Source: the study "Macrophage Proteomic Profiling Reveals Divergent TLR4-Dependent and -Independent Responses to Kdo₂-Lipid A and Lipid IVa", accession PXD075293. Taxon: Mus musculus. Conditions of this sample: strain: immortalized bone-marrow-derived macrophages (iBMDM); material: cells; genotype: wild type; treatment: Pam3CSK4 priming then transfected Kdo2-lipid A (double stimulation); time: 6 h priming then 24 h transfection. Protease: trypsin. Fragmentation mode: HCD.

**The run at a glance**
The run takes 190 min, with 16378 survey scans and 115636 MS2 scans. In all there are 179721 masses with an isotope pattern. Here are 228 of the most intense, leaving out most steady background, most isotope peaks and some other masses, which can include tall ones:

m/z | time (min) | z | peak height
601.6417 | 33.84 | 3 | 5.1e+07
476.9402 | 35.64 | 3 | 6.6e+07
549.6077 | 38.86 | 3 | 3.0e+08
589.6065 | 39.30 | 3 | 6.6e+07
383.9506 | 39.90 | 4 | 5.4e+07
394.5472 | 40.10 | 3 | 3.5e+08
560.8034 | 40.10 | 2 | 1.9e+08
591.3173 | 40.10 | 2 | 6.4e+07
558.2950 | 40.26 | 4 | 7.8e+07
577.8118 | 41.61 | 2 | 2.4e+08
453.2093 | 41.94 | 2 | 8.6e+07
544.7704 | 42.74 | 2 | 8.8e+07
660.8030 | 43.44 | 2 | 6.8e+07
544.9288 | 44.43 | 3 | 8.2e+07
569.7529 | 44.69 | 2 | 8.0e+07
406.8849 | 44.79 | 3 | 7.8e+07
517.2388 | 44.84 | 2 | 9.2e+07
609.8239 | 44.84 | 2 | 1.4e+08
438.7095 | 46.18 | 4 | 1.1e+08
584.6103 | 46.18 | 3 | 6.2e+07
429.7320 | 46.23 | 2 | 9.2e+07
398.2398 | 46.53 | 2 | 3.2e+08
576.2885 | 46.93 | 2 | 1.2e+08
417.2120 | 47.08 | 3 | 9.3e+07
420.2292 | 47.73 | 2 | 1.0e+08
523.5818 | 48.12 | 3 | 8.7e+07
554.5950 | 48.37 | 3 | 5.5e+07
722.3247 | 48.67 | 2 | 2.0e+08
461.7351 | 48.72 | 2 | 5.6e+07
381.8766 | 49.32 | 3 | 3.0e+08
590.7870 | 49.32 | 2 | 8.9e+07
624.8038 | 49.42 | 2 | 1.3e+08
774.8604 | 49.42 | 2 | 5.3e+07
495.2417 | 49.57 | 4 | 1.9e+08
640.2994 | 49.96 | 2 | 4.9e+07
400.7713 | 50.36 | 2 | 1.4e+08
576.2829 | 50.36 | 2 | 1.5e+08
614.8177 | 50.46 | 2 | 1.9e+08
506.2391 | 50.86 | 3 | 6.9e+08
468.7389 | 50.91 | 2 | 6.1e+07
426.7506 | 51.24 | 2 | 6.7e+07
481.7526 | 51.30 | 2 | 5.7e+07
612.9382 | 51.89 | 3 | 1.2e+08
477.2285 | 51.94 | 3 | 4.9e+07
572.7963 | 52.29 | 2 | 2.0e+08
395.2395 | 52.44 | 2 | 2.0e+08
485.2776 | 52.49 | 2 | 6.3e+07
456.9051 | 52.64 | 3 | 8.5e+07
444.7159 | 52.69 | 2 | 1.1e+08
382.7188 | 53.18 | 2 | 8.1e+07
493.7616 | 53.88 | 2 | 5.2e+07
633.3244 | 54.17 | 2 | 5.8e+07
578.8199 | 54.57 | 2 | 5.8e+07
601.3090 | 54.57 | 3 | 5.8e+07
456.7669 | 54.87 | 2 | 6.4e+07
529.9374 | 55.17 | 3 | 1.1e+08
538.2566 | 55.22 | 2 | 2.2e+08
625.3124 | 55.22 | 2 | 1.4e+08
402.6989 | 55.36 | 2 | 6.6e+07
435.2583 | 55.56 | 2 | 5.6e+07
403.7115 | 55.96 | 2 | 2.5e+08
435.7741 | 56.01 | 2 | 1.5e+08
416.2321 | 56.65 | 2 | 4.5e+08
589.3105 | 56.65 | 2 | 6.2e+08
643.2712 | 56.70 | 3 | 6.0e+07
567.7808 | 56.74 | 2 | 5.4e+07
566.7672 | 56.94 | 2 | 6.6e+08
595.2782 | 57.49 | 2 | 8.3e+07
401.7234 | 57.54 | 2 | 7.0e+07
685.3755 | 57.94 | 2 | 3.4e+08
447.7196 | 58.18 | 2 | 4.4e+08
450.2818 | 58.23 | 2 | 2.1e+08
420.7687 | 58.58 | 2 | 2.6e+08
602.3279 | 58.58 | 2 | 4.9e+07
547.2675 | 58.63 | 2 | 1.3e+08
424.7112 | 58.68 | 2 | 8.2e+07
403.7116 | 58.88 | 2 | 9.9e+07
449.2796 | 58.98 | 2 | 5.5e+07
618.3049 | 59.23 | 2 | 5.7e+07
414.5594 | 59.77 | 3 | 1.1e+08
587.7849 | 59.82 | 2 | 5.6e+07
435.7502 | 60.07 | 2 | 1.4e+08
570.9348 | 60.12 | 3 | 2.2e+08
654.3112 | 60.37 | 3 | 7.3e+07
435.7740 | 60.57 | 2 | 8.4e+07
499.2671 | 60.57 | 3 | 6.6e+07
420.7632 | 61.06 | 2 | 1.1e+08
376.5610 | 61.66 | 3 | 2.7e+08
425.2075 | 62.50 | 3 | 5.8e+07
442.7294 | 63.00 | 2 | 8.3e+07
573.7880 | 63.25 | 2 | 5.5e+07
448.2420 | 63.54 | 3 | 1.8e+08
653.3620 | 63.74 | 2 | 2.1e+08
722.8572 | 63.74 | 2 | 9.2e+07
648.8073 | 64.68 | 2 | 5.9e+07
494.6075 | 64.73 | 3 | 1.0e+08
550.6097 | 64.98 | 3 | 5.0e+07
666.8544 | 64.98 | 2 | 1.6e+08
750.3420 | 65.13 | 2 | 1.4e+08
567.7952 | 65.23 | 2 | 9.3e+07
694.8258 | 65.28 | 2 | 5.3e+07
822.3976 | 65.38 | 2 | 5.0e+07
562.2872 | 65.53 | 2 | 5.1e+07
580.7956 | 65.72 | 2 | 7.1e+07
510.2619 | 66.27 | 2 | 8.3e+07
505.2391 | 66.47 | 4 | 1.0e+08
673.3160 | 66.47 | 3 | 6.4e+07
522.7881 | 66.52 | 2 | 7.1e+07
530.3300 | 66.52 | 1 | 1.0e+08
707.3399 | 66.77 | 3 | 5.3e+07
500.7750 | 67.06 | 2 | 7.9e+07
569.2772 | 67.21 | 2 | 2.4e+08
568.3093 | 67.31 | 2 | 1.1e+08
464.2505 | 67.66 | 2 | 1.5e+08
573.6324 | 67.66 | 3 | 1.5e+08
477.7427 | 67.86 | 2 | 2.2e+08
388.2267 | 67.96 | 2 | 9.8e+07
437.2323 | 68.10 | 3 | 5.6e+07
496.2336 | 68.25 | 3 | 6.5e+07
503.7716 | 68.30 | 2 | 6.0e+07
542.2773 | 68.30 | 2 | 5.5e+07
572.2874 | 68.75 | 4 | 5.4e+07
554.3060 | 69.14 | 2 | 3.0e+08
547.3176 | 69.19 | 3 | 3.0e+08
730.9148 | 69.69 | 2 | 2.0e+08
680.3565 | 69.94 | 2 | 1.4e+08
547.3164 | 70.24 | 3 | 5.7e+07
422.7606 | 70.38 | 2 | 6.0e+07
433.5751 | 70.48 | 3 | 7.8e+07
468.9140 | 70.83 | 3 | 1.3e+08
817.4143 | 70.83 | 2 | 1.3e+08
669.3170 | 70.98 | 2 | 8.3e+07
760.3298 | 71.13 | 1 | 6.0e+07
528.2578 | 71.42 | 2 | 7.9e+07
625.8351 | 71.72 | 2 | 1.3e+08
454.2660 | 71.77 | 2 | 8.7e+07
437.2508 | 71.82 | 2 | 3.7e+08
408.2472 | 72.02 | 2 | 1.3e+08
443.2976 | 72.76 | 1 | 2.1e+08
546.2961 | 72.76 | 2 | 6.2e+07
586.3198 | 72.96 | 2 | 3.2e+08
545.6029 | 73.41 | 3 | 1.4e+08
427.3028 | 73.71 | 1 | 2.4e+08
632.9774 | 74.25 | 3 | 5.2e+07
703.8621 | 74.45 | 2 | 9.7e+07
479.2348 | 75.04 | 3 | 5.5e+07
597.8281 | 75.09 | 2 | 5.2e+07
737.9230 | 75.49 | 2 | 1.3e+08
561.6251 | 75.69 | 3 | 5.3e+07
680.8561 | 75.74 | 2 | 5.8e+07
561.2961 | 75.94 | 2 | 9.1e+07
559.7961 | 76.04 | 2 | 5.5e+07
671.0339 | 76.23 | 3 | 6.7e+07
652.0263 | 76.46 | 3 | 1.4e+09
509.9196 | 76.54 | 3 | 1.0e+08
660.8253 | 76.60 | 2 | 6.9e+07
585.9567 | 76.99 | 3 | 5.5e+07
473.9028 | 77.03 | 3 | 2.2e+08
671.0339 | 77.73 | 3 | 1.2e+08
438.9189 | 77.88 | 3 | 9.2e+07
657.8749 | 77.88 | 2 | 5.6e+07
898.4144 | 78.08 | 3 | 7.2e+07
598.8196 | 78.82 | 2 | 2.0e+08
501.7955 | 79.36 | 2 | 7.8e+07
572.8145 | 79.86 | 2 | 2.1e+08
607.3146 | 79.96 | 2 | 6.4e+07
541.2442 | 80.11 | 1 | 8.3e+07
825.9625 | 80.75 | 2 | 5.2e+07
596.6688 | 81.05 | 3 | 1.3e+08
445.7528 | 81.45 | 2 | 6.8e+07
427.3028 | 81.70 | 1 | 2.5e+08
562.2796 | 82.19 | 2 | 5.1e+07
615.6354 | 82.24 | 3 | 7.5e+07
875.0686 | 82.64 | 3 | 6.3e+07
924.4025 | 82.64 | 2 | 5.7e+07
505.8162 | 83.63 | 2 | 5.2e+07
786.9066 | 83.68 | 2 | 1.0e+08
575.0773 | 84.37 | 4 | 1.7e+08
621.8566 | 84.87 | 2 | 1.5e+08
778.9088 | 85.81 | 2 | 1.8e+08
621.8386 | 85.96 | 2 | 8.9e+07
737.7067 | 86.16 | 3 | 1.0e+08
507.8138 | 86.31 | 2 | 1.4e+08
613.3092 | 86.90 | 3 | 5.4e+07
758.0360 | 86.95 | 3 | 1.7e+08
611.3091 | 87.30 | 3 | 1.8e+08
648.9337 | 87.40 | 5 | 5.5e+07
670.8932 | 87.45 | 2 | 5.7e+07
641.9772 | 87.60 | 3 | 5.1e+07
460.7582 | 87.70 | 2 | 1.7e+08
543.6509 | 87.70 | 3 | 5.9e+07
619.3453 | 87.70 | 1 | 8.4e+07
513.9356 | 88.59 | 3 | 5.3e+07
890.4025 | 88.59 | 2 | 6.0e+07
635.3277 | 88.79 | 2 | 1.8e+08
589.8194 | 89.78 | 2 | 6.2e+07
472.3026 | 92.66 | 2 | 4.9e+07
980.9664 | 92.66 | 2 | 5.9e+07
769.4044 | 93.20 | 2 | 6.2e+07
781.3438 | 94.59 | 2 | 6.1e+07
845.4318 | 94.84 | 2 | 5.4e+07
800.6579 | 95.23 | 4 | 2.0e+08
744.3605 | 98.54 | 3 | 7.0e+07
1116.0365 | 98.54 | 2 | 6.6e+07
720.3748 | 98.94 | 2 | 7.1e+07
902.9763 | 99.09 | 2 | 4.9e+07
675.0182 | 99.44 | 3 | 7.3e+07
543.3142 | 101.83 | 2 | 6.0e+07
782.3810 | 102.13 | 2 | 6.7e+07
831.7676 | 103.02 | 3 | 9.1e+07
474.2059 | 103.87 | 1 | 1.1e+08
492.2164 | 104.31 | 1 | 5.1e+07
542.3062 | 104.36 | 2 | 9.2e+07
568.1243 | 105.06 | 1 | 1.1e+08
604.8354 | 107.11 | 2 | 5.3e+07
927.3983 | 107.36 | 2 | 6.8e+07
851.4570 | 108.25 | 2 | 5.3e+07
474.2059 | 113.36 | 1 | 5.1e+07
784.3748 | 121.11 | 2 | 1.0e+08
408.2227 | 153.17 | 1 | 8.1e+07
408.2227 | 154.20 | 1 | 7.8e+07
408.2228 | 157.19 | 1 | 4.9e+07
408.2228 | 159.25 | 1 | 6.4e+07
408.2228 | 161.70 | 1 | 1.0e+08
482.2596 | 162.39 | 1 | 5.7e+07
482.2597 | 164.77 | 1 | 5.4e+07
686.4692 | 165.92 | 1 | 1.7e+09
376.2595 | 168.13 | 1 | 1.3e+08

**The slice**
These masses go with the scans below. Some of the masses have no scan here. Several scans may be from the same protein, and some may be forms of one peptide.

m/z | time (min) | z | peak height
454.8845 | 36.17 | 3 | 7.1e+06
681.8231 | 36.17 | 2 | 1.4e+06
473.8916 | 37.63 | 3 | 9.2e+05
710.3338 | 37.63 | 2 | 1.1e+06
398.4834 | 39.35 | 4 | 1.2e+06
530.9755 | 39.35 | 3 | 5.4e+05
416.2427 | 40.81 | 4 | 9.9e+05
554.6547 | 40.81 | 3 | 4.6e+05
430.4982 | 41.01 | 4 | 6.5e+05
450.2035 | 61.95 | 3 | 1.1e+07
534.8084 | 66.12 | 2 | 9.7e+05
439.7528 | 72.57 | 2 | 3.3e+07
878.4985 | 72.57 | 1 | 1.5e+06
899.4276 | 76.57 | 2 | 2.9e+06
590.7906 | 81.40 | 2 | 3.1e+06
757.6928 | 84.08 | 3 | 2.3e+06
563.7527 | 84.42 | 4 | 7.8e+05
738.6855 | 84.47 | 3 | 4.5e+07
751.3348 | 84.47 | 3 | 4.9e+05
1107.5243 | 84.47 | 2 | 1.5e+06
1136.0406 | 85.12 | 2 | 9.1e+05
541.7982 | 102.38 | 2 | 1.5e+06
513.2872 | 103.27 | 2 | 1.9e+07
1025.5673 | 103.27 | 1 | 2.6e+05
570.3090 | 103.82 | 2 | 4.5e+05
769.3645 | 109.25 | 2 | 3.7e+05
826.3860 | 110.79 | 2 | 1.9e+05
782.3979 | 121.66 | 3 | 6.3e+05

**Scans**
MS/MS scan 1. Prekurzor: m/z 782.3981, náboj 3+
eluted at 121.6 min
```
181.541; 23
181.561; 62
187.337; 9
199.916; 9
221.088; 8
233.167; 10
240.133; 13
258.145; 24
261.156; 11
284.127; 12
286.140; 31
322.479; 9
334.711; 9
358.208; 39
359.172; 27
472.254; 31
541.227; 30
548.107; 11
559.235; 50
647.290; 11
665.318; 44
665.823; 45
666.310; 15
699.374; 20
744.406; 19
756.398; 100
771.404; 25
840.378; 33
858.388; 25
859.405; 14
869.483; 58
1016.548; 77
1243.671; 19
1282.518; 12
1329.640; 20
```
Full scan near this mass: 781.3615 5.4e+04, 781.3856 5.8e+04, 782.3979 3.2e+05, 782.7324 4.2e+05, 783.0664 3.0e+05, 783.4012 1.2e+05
Sequences that fit:
1. (cam)-VEGSEPTTPFNLFIGNLNPNK	weak, 45%
2. VE(cam)GSEPTTPFNLFIGNLNPNK	very weak, 20%
3. VEGSE(cam)PTTPFNLFIGNLNPNK	very weak, 5%
These differ only in where the modification sits.
What each peak is (best match): a2 (258.15); y2 (261.16); b2 (286.14); y3 (358.21); internal-PFN (359.17); y4 (472.25); b5-H2O (541.23); b5 (559.24); y6 (699.37); y13++ (744.41); y7 (756.40); b8-H2O (840.38); b8 (858.39); y8 (869.48); y9 (1016.55); y11 (1243.67); b12 (1329.64)

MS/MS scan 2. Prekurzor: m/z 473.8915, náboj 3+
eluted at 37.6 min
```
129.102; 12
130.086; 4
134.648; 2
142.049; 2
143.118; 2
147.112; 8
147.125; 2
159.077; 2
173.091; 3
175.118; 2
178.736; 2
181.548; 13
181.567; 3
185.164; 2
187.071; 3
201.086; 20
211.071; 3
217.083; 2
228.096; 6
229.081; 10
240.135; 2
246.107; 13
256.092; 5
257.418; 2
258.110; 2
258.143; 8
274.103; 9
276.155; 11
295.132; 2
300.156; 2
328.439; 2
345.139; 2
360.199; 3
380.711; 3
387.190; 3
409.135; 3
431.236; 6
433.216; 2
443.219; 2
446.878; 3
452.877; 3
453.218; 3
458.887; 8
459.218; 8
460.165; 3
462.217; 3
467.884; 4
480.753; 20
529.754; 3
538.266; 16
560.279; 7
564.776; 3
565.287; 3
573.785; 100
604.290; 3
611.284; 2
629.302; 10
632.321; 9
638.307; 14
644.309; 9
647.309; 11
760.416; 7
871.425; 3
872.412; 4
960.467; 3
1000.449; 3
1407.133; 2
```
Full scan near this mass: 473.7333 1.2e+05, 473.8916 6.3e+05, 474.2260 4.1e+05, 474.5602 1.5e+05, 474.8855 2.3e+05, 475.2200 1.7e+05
Sequences that fit:
1. (cam)-SEADAEKNLEEK	strong, 85%
What each peak is: y1-H2O (129.10); y1-NH3 (130.09); y1 (147.11); internal-AD-CO (159.08); internal-EA-CO (173.09); internal-AD (187.07); internal-EA (201.09); a2 (246.11); b2-H2O (256.09); internal-ADA (258.11); y2-H2O (258.14); b2 (274.10); y2 (276.16); b3 (345.14); y6++ (380.71); y3-H2O (387.19); b4 (460.17); precursor-H2O+++ (467.88); y8++ (480.75); y9-NH3++ (529.75); y9++ (538.27); y10-H2O++ (564.78); y10++ (573.79); y11-H2O++ (629.30); y5 (632.32); y11++ (638.31); y6 (760.42)

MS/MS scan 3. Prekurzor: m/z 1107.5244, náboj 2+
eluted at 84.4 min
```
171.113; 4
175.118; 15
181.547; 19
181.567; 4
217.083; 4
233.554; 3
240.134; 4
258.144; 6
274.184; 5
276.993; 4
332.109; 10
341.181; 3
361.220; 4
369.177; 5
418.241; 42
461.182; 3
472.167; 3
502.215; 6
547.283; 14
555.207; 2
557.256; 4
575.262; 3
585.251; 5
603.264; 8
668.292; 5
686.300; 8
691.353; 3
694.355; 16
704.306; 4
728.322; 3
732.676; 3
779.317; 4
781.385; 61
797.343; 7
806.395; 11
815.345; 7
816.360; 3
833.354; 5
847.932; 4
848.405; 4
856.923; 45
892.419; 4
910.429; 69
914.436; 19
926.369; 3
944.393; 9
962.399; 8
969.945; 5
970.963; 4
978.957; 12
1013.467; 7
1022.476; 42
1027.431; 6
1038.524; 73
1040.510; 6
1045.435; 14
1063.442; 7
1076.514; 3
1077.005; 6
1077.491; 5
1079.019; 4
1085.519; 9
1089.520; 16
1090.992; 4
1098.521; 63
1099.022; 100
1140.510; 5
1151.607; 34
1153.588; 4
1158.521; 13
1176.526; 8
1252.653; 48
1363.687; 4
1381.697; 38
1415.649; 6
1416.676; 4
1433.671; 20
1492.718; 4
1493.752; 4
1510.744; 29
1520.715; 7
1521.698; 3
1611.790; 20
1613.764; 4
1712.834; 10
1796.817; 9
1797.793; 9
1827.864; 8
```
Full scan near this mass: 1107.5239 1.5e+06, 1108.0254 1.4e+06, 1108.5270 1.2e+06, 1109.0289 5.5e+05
Sequences that fit:
1. GLSEDTTEETLKESFEGSVR	very strong, 99%
What each peak is: b2 (171.11); y1 (175.12); internal-SE (217.08); b3-H2O (240.13); b3 (258.14); y2 (274.18); internal-SED (332.11); y3 (361.22); b4-H2O (369.18); y4 (418.24); b5 (502.22); y5 (547.28); b6-H2O (585.25); b6 (603.26); b7-H2O (686.30); y12++ (691.35); y6 (694.36); b7 (704.31); y7 (781.39); y14++ (806.40); b8-H2O (815.35); b8 (833.35); y15-NH3++ (848.41); y15++ (856.92); y8-H2O (892.42); y8 (910.43); y16++ (914.44); b9-H2O (944.39); b9 (962.40); y17-H2O++ (969.95); y17++ (978.96); y18-H2O++ (1013.47); y18++ (1022.48); y9 (1038.52); b10-H2O (1045.44); b10 (1063.44); y19++ (1079.02); precursor-H2O++ (1098.52); precursor-NH3++ (1099.02); y10 (1151.61); b11-H2O (1158.52); b11 (1176.53); y11 (1252.65); y12-H2O (1363.69); y12 (1381.70); b13-H2O (1415.65); b13 (1433.67); y13-H2O (1492.72); y13 (1510.74); y14 (1611.79); y15 (1712.83); b16 (1796.82); y16 (1827.86)

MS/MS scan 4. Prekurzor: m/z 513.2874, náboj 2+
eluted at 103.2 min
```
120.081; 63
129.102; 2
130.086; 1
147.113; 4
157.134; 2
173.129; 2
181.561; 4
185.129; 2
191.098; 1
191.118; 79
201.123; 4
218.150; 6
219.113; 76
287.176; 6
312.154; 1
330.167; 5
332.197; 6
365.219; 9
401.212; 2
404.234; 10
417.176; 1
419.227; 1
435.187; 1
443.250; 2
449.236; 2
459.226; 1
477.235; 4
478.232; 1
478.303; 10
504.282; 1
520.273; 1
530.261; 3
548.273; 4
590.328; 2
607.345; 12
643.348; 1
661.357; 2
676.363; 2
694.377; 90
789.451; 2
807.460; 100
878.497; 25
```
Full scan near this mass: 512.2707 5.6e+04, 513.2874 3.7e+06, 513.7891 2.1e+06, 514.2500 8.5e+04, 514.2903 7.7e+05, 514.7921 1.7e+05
Sequences that fit:
1. FAISELFAK	very strong, 99%
What each peak is: imm(F) (120.08); y1-H2O (129.10); y1-NH3 (130.09); y1 (147.11); internal-AI-CO (157.13); internal-AI (185.13); a2 (191.12); y2-NH3 (201.12); y2 (218.15); b2 (219.11); internal-ISE-H2O (312.15); internal-ISE (330.17); b3 (332.20); y3 (365.22); y7++ (404.23); b4 (419.23); internal-ISEL (443.25); internal-SELF (477.24); y4 (478.30); precursor-H2O++ (504.28); a5 (520.27); b5-H2O (530.26); b5 (548.27); y5 (607.35); b6-H2O (643.35); b6 (661.36); y6-H2O (676.36); y6 (694.38); y7-H2O (789.45); y7 (807.46); y8 (878.50)

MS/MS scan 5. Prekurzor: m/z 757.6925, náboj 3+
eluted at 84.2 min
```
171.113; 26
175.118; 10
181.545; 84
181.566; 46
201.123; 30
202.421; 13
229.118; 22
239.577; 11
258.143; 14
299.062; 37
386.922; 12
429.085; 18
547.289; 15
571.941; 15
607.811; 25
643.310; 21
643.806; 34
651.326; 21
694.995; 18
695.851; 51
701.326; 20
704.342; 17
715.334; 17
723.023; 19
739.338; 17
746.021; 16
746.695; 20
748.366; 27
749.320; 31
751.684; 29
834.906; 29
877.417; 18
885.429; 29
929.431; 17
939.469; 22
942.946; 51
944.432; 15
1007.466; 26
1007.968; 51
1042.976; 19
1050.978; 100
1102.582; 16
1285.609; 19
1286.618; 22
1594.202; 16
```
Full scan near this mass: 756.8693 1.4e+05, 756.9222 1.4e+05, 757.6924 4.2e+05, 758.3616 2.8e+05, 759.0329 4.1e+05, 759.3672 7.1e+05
Sequences that fit:
1. GLSEDTTEETLK(cam)ESFEGSVR	very weak, 15%
2. GLSEDTTEETLKE(cam)SFEGSVR	very weak, 10%
3. GLSEDTTE(cam)ETLKESFEGSVR	very weak, 5%
4. GLSEDTTEE(cam)TLKESFEGSVR	very weak, 5%
These differ only in where the modification sits.
What each peak is (best match): b2 (171.11); y1 (175.12); b3 (258.14); y5 (547.29); precursor-H2O+++ (751.68); y14++ (834.91); y15++ (885.43); y16++ (942.95); y17++ (1007.47); y17++ isotope (1007.97); y18++ (1050.98)

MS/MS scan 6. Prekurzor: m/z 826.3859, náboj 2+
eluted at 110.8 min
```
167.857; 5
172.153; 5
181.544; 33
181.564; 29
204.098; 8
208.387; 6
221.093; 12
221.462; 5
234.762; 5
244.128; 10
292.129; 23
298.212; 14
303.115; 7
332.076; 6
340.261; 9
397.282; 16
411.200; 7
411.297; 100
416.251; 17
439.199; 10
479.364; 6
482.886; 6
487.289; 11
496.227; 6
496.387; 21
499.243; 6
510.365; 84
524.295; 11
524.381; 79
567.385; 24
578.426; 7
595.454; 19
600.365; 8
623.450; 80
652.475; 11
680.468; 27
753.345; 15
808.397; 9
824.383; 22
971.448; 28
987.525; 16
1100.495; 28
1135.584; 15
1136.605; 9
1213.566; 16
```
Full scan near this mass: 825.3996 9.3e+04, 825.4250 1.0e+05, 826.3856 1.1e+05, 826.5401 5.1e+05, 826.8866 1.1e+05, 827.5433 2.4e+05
Sequences that fit:
1. GYAFIEFASFE(cam)DAK	weak, 40%
2. GYAFIEFASFED(cam)AK	very weak, 30%
These differ only in where the modification sits.
What each peak is (best match): b2 (221.09); b3 (292.13); b4 (439.20); y6 (753.35); y7 (824.38); y8 (971.45); y9 (1100.50); y10 (1213.57)

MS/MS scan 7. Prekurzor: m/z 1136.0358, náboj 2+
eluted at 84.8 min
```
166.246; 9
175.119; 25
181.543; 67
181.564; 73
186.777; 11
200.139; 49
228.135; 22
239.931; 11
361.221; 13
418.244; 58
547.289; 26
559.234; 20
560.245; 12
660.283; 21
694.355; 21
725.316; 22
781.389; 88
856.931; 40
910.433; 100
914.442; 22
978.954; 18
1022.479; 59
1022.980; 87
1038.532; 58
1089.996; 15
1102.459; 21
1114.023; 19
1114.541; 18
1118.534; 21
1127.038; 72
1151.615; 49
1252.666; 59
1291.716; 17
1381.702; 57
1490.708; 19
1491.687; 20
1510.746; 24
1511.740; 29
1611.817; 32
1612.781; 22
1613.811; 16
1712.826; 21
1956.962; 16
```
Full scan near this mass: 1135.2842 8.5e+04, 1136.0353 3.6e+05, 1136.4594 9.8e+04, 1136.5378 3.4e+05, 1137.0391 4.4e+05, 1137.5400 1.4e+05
Sequences that fit:
1. (cam)-GLSEDTTEETLKESFEGSVR	weak, 45%
What each peak is: y1 (175.12); a2 (200.14); b2 (228.14); y3 (361.22); y4 (418.24); y5 (547.29); b5 (559.23); b6 (660.28); y6 (694.36); y7 (781.39); y15++ (856.93); y8 (910.43); y16++ (914.44); y17++ (978.95); y18++ (1022.48); y18++ isotope (1022.98); y9 (1038.53); b10-H2O (1102.46); precursor-H2O++ (1127.04); y10 (1151.62); y11 (1252.67); y12 (1381.70); b13 (1490.71); y13 (1510.75); y13 isotope (1511.74); y14 (1611.82); y15 (1712.83)

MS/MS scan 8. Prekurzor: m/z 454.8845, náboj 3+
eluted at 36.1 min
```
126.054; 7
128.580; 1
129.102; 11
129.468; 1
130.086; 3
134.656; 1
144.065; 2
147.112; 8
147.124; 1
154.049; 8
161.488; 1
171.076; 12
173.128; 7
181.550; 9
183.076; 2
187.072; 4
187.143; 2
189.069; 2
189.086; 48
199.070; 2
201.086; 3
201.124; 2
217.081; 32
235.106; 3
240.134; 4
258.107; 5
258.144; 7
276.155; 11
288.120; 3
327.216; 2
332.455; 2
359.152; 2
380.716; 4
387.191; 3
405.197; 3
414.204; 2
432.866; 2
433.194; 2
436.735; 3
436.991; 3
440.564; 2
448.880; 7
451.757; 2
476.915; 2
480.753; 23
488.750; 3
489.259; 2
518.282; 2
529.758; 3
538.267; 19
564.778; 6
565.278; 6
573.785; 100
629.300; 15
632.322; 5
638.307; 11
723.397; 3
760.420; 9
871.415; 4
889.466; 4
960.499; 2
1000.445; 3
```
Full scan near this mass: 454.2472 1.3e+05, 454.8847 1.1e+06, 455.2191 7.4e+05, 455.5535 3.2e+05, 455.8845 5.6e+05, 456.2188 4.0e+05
Against scan 2, this peptide measures about 57.02 Da lighter. Recurring here: that scan's y2, y5, y6, y6++, y8++, y9++, y10++ and y11++. Shifted by that mass: scan 2's b2 to 217.08, b3 to 288.12.
Sequences that fit:
1. SEADAEKNLEEK	very strong, 99%
What each peak is: y1-H2O (129.10); y1-NH3 (130.09); y1 (147.11); internal-EA-H2O (183.08); internal-AD (187.07); a2 (189.09); b2-H2O (199.07); internal-EA (201.09); b2 (217.08); internal-ADA (258.11); y2-H2O (258.14); y2 (276.16); b3 (288.12); y6++ (380.72); y3-H2O (387.19); y3 (405.20); precursor-H2O+++ (448.88); y8++ (480.75); y4 (518.28); y9-NH3++ (529.76); y9++ (538.27); y10-H2O++ (564.78); y10-H2O++ isotope (565.28); y10++ (573.79); y11-H2O++ (629.30); y5 (632.32); y11++ (638.31); y6 (760.42); y7 (889.47); y8 (960.50)

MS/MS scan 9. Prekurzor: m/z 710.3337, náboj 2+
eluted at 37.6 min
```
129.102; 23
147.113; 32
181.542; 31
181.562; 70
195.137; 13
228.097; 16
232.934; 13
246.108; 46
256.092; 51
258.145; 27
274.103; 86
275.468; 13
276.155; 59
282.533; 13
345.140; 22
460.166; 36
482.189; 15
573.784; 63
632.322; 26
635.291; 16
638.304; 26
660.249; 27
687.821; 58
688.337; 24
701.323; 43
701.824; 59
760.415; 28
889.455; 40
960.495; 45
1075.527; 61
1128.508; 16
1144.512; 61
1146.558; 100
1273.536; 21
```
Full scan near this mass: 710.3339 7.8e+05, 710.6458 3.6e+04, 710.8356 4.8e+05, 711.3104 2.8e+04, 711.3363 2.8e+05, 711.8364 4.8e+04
Same neutral mass as scan 2, at another charge and at about the same time. Shared peaks include scan 2's b3, b4, y1, y2, y5, y6, y10++ and y11++.
Sequences that fit:
1. (cam)-SEADAEKNLEEK	strong, 85%
What each peak is: y1-H2O (129.10); y1 (147.11); a2 (246.11); b2-H2O (256.09); y2-H2O (258.15); b2 (274.10); y2 (276.16); b3 (345.14); b4 (460.17); y10++ (573.78); y5 (632.32); y11++ (638.30); b6 (660.25); precursor-H2O++ (701.32); precursor-NH3++ (701.82); y6 (760.42); y7 (889.46); y8 (960.50); y9 (1075.53); b10 (1144.51); y10 (1146.56); b11 (1273.54)

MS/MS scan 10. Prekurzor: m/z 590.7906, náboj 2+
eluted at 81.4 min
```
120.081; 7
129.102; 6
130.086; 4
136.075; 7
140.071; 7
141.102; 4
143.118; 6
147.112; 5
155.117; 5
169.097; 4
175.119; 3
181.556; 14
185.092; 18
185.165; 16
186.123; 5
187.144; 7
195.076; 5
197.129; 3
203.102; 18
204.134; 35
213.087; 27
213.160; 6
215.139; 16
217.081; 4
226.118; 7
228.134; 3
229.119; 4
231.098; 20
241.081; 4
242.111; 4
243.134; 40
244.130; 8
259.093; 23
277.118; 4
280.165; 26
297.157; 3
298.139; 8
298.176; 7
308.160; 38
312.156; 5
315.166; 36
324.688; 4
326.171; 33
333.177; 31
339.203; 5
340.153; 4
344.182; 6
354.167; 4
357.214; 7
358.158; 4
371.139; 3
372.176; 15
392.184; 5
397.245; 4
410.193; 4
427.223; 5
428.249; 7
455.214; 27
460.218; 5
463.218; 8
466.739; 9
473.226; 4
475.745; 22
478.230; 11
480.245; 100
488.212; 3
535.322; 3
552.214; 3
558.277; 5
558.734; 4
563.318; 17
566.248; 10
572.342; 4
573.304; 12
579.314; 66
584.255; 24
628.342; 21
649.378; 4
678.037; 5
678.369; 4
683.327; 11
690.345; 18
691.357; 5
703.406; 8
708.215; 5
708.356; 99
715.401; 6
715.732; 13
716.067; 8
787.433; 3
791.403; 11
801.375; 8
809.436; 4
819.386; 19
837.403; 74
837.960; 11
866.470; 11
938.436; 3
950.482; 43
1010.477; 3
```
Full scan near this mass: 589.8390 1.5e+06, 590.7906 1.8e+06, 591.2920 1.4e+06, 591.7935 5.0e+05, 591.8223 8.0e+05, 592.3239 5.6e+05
Sequences that fit:
1. ETLEEVFE(cam)K	moderate, 70%
2. ETLEEVFEK(cam)	very weak, 5%
These differ only in where the modification sits.
What each peak is (best match): imm(F) (120.08); y1-H2O (129.10); y1-NH3 (130.09); y1 (147.11); internal-TL-CO (187.14); internal-TL-H2O (197.13); a2 (203.10); b2-H2O (213.09); internal-TL (215.14); internal-EV (229.12); b2 (231.10); internal-EE-H2O (241.08); internal-LE (243.13); internal-EE (259.09); y2-H2O (315.17); b3-H2O (326.17); y2 (333.18); b3 (344.18); internal-LEE-H2O (354.17); internal-EEV (358.16); internal-LEE (372.18); b4-H2O (455.21); y3-NH3 (463.22); y7-H2O++ (466.74); b4 (473.23); y7++ (475.75); y3 (480.25); y4 (579.31); b5-H2O (584.26); b6-H2O (683.33); y5-H2O (690.35); y5 (708.36); y6-H2O (819.39); y6 (837.40); y7 (950.48)

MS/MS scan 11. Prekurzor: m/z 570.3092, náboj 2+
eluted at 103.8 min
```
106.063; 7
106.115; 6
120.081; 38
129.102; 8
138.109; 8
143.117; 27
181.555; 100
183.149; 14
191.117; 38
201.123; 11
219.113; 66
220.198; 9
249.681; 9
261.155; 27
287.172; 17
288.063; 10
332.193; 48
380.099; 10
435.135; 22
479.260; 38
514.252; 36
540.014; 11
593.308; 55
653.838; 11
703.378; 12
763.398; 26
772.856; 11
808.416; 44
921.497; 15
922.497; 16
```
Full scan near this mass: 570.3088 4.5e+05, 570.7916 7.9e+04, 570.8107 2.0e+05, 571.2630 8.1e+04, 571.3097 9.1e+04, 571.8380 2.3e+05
Against scan 4, the neutral mass is about 114.04 Da heavier. Shared peaks include scan 4's b2 and b3. Shifted by that mass: scan 4's y1 to 261.16 (y2 here), y3 to 479.26 (y4 here), y7 to 921.50 (y8 here).
Sequences that fit:
1. FAISELFAKN	very strong, 99%
What each peak is: imm(F) (120.08); a2 (191.12); internal-IS (201.12); b2 (219.11); y2 (261.16); b3 (332.19); y4 (479.26); y6-H2O (703.38); b7 (808.42); y8 (921.50); y8 isotope (922.50)

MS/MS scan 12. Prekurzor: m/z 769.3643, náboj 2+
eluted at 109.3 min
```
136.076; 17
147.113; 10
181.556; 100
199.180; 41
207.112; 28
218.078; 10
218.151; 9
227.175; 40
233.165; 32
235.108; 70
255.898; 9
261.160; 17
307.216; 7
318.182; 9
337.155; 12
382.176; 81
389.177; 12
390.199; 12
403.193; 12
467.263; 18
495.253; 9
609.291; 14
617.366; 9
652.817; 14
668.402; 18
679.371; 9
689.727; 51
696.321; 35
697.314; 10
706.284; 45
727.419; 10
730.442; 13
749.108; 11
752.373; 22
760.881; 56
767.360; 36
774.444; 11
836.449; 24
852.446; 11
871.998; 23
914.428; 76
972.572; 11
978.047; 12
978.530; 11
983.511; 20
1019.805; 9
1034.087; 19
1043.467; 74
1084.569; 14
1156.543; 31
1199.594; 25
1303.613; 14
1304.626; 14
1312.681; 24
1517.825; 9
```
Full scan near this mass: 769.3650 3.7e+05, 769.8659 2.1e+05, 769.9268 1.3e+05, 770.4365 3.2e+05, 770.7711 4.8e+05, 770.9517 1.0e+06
Sequences that fit:
1. YAFIEFASFEDAK	very strong, 99%
What each peak is: imm(Y) (136.08); y1 (147.11); a2 (207.11); y2 (218.15); b2 (235.11); b3 (382.18); internal-FIE (390.20); a4 (467.26); b4 (495.25); y5 (609.29); y6 (696.32); y7 (767.36); y8 (914.43); y9 (1043.47); y10 (1156.54); y11 (1303.61); y11 isotope (1304.63)

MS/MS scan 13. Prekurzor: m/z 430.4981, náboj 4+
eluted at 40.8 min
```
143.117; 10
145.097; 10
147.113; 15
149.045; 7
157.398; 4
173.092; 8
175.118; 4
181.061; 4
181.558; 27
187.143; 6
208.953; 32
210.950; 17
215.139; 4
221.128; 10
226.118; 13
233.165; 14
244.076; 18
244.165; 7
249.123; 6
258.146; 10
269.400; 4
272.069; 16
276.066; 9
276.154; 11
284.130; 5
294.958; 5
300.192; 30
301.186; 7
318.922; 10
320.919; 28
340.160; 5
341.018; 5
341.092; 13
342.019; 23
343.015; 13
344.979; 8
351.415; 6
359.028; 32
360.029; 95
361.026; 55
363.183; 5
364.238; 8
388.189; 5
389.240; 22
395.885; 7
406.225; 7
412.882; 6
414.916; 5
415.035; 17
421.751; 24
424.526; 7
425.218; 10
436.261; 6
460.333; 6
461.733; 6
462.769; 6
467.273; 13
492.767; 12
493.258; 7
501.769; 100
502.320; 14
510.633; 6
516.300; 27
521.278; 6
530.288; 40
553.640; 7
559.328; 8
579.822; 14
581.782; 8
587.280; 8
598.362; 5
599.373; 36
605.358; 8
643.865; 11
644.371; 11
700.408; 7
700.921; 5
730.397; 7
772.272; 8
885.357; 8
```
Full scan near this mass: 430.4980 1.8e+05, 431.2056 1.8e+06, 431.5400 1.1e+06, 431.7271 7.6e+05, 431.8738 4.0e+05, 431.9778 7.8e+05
Sequences that fit:
1. ATFIKVPQNPH(cam)GKPK	very weak, 20%
2. ATFIKVPQNPHGK(cam)PK	very weak, 15%
These differ only in where the modification sits.
What each peak is (best match): a2 (145.10); y1 (147.11); b2 (173.09); y2 (244.17); y12+++ (467.27); y13+++ (516.30); y9++ (530.29); y10++ (579.82); y11++ (643.87); y11++ isotope (644.37); y12++ (700.41)

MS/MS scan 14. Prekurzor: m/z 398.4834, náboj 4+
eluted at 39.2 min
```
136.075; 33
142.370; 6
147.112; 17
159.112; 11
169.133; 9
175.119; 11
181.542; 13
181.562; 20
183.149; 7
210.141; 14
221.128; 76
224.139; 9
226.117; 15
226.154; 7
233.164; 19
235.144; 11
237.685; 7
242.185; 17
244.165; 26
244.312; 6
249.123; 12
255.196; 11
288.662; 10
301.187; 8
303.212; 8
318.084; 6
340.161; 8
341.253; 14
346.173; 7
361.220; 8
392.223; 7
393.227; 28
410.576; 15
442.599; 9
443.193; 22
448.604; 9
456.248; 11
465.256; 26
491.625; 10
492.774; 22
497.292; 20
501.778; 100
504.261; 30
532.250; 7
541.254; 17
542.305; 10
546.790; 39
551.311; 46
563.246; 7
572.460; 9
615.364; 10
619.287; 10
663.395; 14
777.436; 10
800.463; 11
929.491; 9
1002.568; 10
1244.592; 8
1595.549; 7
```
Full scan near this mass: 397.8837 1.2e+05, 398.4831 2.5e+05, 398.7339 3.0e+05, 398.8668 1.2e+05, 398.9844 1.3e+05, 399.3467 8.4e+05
Sequences that fit:
1. TFIKVPQNPHGKPK	very strong, 99%
What each peak is: y1 (147.11); a2 (221.13); y2-H2O (226.15); y2 (244.17); b2 (249.12); internal-PQN (340.16); internal-IKV (341.25); y11+++ (410.58); b8-NH3++ (456.25); y13+++ (497.29); y9++ (501.78); y10++ (551.31); y11++ (615.36); y6 (663.40); y7 (777.44)

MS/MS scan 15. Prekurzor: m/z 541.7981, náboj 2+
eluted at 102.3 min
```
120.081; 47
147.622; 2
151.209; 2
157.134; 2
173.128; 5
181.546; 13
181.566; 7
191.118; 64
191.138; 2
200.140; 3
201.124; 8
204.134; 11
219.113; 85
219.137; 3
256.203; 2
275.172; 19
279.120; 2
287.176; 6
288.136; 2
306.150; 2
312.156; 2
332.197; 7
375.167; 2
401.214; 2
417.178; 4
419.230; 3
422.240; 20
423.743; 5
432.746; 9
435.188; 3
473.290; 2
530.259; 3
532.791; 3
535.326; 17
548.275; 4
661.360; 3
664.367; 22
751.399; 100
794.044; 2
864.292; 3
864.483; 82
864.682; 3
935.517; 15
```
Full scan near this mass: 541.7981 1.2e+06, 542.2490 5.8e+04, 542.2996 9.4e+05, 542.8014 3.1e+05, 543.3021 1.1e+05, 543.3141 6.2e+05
Sequences that fit: no peptide assigned

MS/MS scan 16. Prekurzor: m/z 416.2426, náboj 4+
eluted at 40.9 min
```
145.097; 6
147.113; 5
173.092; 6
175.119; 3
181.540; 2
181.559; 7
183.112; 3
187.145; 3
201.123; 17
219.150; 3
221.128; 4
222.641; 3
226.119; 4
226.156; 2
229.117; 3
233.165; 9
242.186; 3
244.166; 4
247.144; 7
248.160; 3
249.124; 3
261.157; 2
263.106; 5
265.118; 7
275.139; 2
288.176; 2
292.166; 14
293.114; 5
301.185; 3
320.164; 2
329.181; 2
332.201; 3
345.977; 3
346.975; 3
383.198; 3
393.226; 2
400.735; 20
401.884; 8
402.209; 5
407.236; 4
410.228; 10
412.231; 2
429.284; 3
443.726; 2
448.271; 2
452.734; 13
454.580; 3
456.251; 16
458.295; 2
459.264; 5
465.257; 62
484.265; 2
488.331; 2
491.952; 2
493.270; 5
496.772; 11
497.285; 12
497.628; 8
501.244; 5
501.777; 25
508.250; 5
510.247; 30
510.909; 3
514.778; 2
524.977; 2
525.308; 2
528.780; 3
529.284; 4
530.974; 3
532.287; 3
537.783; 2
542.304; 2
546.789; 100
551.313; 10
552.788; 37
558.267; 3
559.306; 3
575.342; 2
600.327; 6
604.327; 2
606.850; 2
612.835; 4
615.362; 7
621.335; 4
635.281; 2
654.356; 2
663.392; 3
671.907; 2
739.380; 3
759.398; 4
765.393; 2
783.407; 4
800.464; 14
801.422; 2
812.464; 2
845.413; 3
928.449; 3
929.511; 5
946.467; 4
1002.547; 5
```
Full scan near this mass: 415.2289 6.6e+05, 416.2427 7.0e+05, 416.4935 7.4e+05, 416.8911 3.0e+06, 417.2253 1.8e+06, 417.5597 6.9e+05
Compared with scan 14, the neutral mass is about 71.04 Da heavier. Recurring here: scan 14's y1, y2, y6, y9++, y10++ and y11++. Shifted by that mass: scan 14's b2 to 320.16 (b3 here).
Sequences that fit:
1. ATFIKVPQNPHGKPK	very strong, 99%
What each peak is: a2 (145.10); y1 (147.11); b2 (173.09); y2-H2O (226.16); y2 (244.17); a3 (292.17); b3 (320.16); y6++ (332.20); y4 (429.28); y12+++ (448.27); y9-NH3++ (493.27); y9++ (501.78); y14+++ (530.97); y10++ (551.31); y11-NH3++ (606.85); y11++ (615.36); y6 (663.39); y12++ (671.91); y9 (1002.55)

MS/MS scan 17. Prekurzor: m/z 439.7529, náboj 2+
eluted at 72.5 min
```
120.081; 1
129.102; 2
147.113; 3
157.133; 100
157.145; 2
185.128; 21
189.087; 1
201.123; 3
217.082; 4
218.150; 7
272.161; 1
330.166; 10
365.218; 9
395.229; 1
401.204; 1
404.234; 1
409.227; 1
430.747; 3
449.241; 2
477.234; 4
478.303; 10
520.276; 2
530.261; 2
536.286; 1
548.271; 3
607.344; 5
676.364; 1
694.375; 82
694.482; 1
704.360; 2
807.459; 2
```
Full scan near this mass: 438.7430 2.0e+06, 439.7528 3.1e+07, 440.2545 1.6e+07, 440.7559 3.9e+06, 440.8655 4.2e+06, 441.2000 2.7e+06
Compared with scan 4, the neutral mass is about 147.07 Da lighter. The peaks in common include that scan's y1, y2, y3, y4, y5, y6, y7 and y7++. Moved by the same mass: scan 4's b3 to 185.13 (b2 here), b4 to 272.16 (b3 here), b5 to 401.20 (b4 here).
Sequences that fit:
1. AISELFAK	very strong, 99%
What each peak is: imm(F) (120.08); y1-H2O (129.10); y1 (147.11); a2 (157.13); b2 (185.13); internal-SE-CO (189.09); y2-NH3 (201.12); internal-SE (217.08); y2 (218.15); b3 (272.16); internal-ISE (330.17); y3 (365.22); y7-H2O++ (395.23); b4 (401.20); y7++ (404.23); precursor-H2O++ (430.75); internal-SELF (477.23); y4 (478.30); y5 (607.34); y6-H2O (676.36); y6 (694.38); y7 (807.46)

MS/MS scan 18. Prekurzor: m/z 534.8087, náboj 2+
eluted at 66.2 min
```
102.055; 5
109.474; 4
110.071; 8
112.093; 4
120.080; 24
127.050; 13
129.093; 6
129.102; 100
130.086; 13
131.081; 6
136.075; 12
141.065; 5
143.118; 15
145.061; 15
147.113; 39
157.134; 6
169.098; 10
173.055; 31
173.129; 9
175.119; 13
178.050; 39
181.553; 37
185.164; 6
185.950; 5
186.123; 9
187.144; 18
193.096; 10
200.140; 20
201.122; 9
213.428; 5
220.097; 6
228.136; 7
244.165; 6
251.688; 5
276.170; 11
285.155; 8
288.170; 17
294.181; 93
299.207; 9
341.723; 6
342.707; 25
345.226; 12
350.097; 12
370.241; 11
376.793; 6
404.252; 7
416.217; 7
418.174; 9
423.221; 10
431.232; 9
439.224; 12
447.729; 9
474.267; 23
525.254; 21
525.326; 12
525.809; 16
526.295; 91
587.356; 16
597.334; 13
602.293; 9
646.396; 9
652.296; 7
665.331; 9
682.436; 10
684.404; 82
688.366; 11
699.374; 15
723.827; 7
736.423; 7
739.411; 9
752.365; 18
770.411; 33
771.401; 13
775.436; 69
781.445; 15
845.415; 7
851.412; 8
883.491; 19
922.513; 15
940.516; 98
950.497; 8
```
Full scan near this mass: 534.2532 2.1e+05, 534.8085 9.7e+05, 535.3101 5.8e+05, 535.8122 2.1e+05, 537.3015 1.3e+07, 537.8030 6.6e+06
Sequences that fit:
1. KGIAYIEFK	very strong, 99%
What each peak is: imm(E) (102.06); imm(F) (120.08); y1-H2O (129.10); y1-NH3 (130.09); imm(Y) (136.08); y1 (147.11); b2-NH3 (169.10); b2 (186.12); y2-H2O (276.17); y2 (294.18); b3 (299.21); b4 (370.24); y3 (423.22); precursor-H2O++ (525.81); precursor-NH3++ (526.30); b6 (646.40); y5 (699.37); y6 (770.41); b7 (775.44); y7 (883.49); b8 (922.51); y8 (940.52)

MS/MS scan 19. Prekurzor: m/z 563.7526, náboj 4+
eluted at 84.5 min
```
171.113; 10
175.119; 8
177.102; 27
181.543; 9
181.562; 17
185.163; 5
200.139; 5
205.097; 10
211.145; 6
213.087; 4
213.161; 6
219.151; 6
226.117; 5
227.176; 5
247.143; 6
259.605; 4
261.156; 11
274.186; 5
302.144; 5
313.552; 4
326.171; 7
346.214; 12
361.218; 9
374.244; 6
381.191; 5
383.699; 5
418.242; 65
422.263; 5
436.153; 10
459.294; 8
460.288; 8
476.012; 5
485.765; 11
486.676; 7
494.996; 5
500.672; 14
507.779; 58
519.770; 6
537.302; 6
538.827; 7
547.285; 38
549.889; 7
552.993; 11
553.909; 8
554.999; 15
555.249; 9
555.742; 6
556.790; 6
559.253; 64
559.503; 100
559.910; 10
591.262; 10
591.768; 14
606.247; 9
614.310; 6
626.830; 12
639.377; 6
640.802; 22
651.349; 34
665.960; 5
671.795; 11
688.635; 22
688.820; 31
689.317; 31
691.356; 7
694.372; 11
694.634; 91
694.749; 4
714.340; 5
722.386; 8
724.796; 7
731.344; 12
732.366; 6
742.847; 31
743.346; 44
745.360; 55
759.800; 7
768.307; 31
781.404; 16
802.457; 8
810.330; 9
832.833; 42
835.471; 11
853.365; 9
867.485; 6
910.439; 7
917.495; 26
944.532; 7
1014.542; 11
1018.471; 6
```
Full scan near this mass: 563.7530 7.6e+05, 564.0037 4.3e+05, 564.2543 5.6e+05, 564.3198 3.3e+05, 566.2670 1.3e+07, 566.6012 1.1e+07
Relative to scan 3, the neutral mass is about 37.95 Da heavier. The peaks in common include scan 3's b2, y1, y2, y3, y4, y5, y8 and y12++.
Sequences that fit:
1. GLSEDTTEETLKESFEGSVR with a calcium ion in place of two protons (+37.947 Da); the site is not settled	strong, 90%
What each peak is: b2 (171.11); y1 (175.12); y2 (274.19); y3 (361.22); y4 (418.24); y9++ (519.77); y5 (547.29); precursor-H2O++++ (559.25); precursor-NH3++++ (559.50); y11++ (626.83); b12++ (671.80); y12++ (691.36); y18+++ (694.63); b15++ (853.37); y8 (910.44)

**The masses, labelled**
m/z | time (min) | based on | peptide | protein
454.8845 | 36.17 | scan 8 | SEADAEKNLEEK | Ncl
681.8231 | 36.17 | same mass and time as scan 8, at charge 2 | SEADAEKNLEEK | Ncl
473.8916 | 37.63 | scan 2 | (cam)-SEADAEKNLEEK | Ncl
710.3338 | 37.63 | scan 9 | (cam)-SEADAEKNLEEK | Ncl
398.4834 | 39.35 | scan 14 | TFIKVPQNPHGKPK | Ncl
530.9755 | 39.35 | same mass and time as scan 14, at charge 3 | TFIKVPQNPHGKPK | Ncl
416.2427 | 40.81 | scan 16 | ATFIKVPQNPHGKPK | Ncl
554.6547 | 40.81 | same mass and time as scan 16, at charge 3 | ATFIKVPQNPHGKPK | Ncl
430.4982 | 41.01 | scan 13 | ATFIKVPQNPH(cam)GKPK (only a guess) | Ncl, if the peptide is right
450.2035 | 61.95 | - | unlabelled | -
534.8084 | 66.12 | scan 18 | KGIAYIEFK | Ncl
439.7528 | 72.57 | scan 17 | AISELFAK | Ncl
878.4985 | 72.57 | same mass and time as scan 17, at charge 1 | AISELFAK | Ncl
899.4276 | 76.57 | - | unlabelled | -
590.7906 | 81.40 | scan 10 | ETLEEVFE(cam)K (uncertain) | Ncl, if the peptide is right
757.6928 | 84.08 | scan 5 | GLSEDTTEETLK(cam)ESFEGSVR (only a guess) | Ncl, if the peptide is right
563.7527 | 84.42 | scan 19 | GLSEDTTEETLKESFEGSVR + a calcium ion in place of two protons (+37.947 Da) (site open) | Ncl
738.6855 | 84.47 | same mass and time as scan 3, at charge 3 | GLSEDTTEETLKESFEGSVR | Ncl
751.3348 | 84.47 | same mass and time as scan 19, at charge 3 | GLSEDTTEETLKESFEGSVR plus a calcium ion in place of two protons (+37.947 Da), site not determined | Ncl
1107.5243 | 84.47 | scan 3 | GLSEDTTEETLKESFEGSVR | Ncl
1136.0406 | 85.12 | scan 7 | (cam)-GLSEDTTEETLKESFEGSVR (only a guess) | Ncl, if the peptide is right
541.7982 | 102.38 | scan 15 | unlabelled | -
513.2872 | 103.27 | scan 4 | FAISELFAK | Ncl
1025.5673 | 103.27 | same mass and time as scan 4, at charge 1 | FAISELFAK | Ncl
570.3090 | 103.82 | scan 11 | FAISELFAKN | Ncl
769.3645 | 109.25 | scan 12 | YAFIEFASFEDAK | Ncl
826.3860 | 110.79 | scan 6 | GYAFIEFASFE(cam)DAK (only a guess) | Ncl, if the peptide is right
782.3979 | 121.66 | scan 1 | (cam)-VEGSEPTTPFNLFIGNLNPNK (only a guess) | Ncl, if the peptide is right

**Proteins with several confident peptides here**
- Scans 2, 3, 4, 8, 9, 11, 12, 14, 16, 17, 18 and 19: 9 peptides of Nucleolin (Ncl, P09405). These scans cover residues 327-336, 431-451, 510-524, 526-538 and 575-594 of its 707 residues. Scans 1, 5, 6, 7, 10 and 13 may belong here too.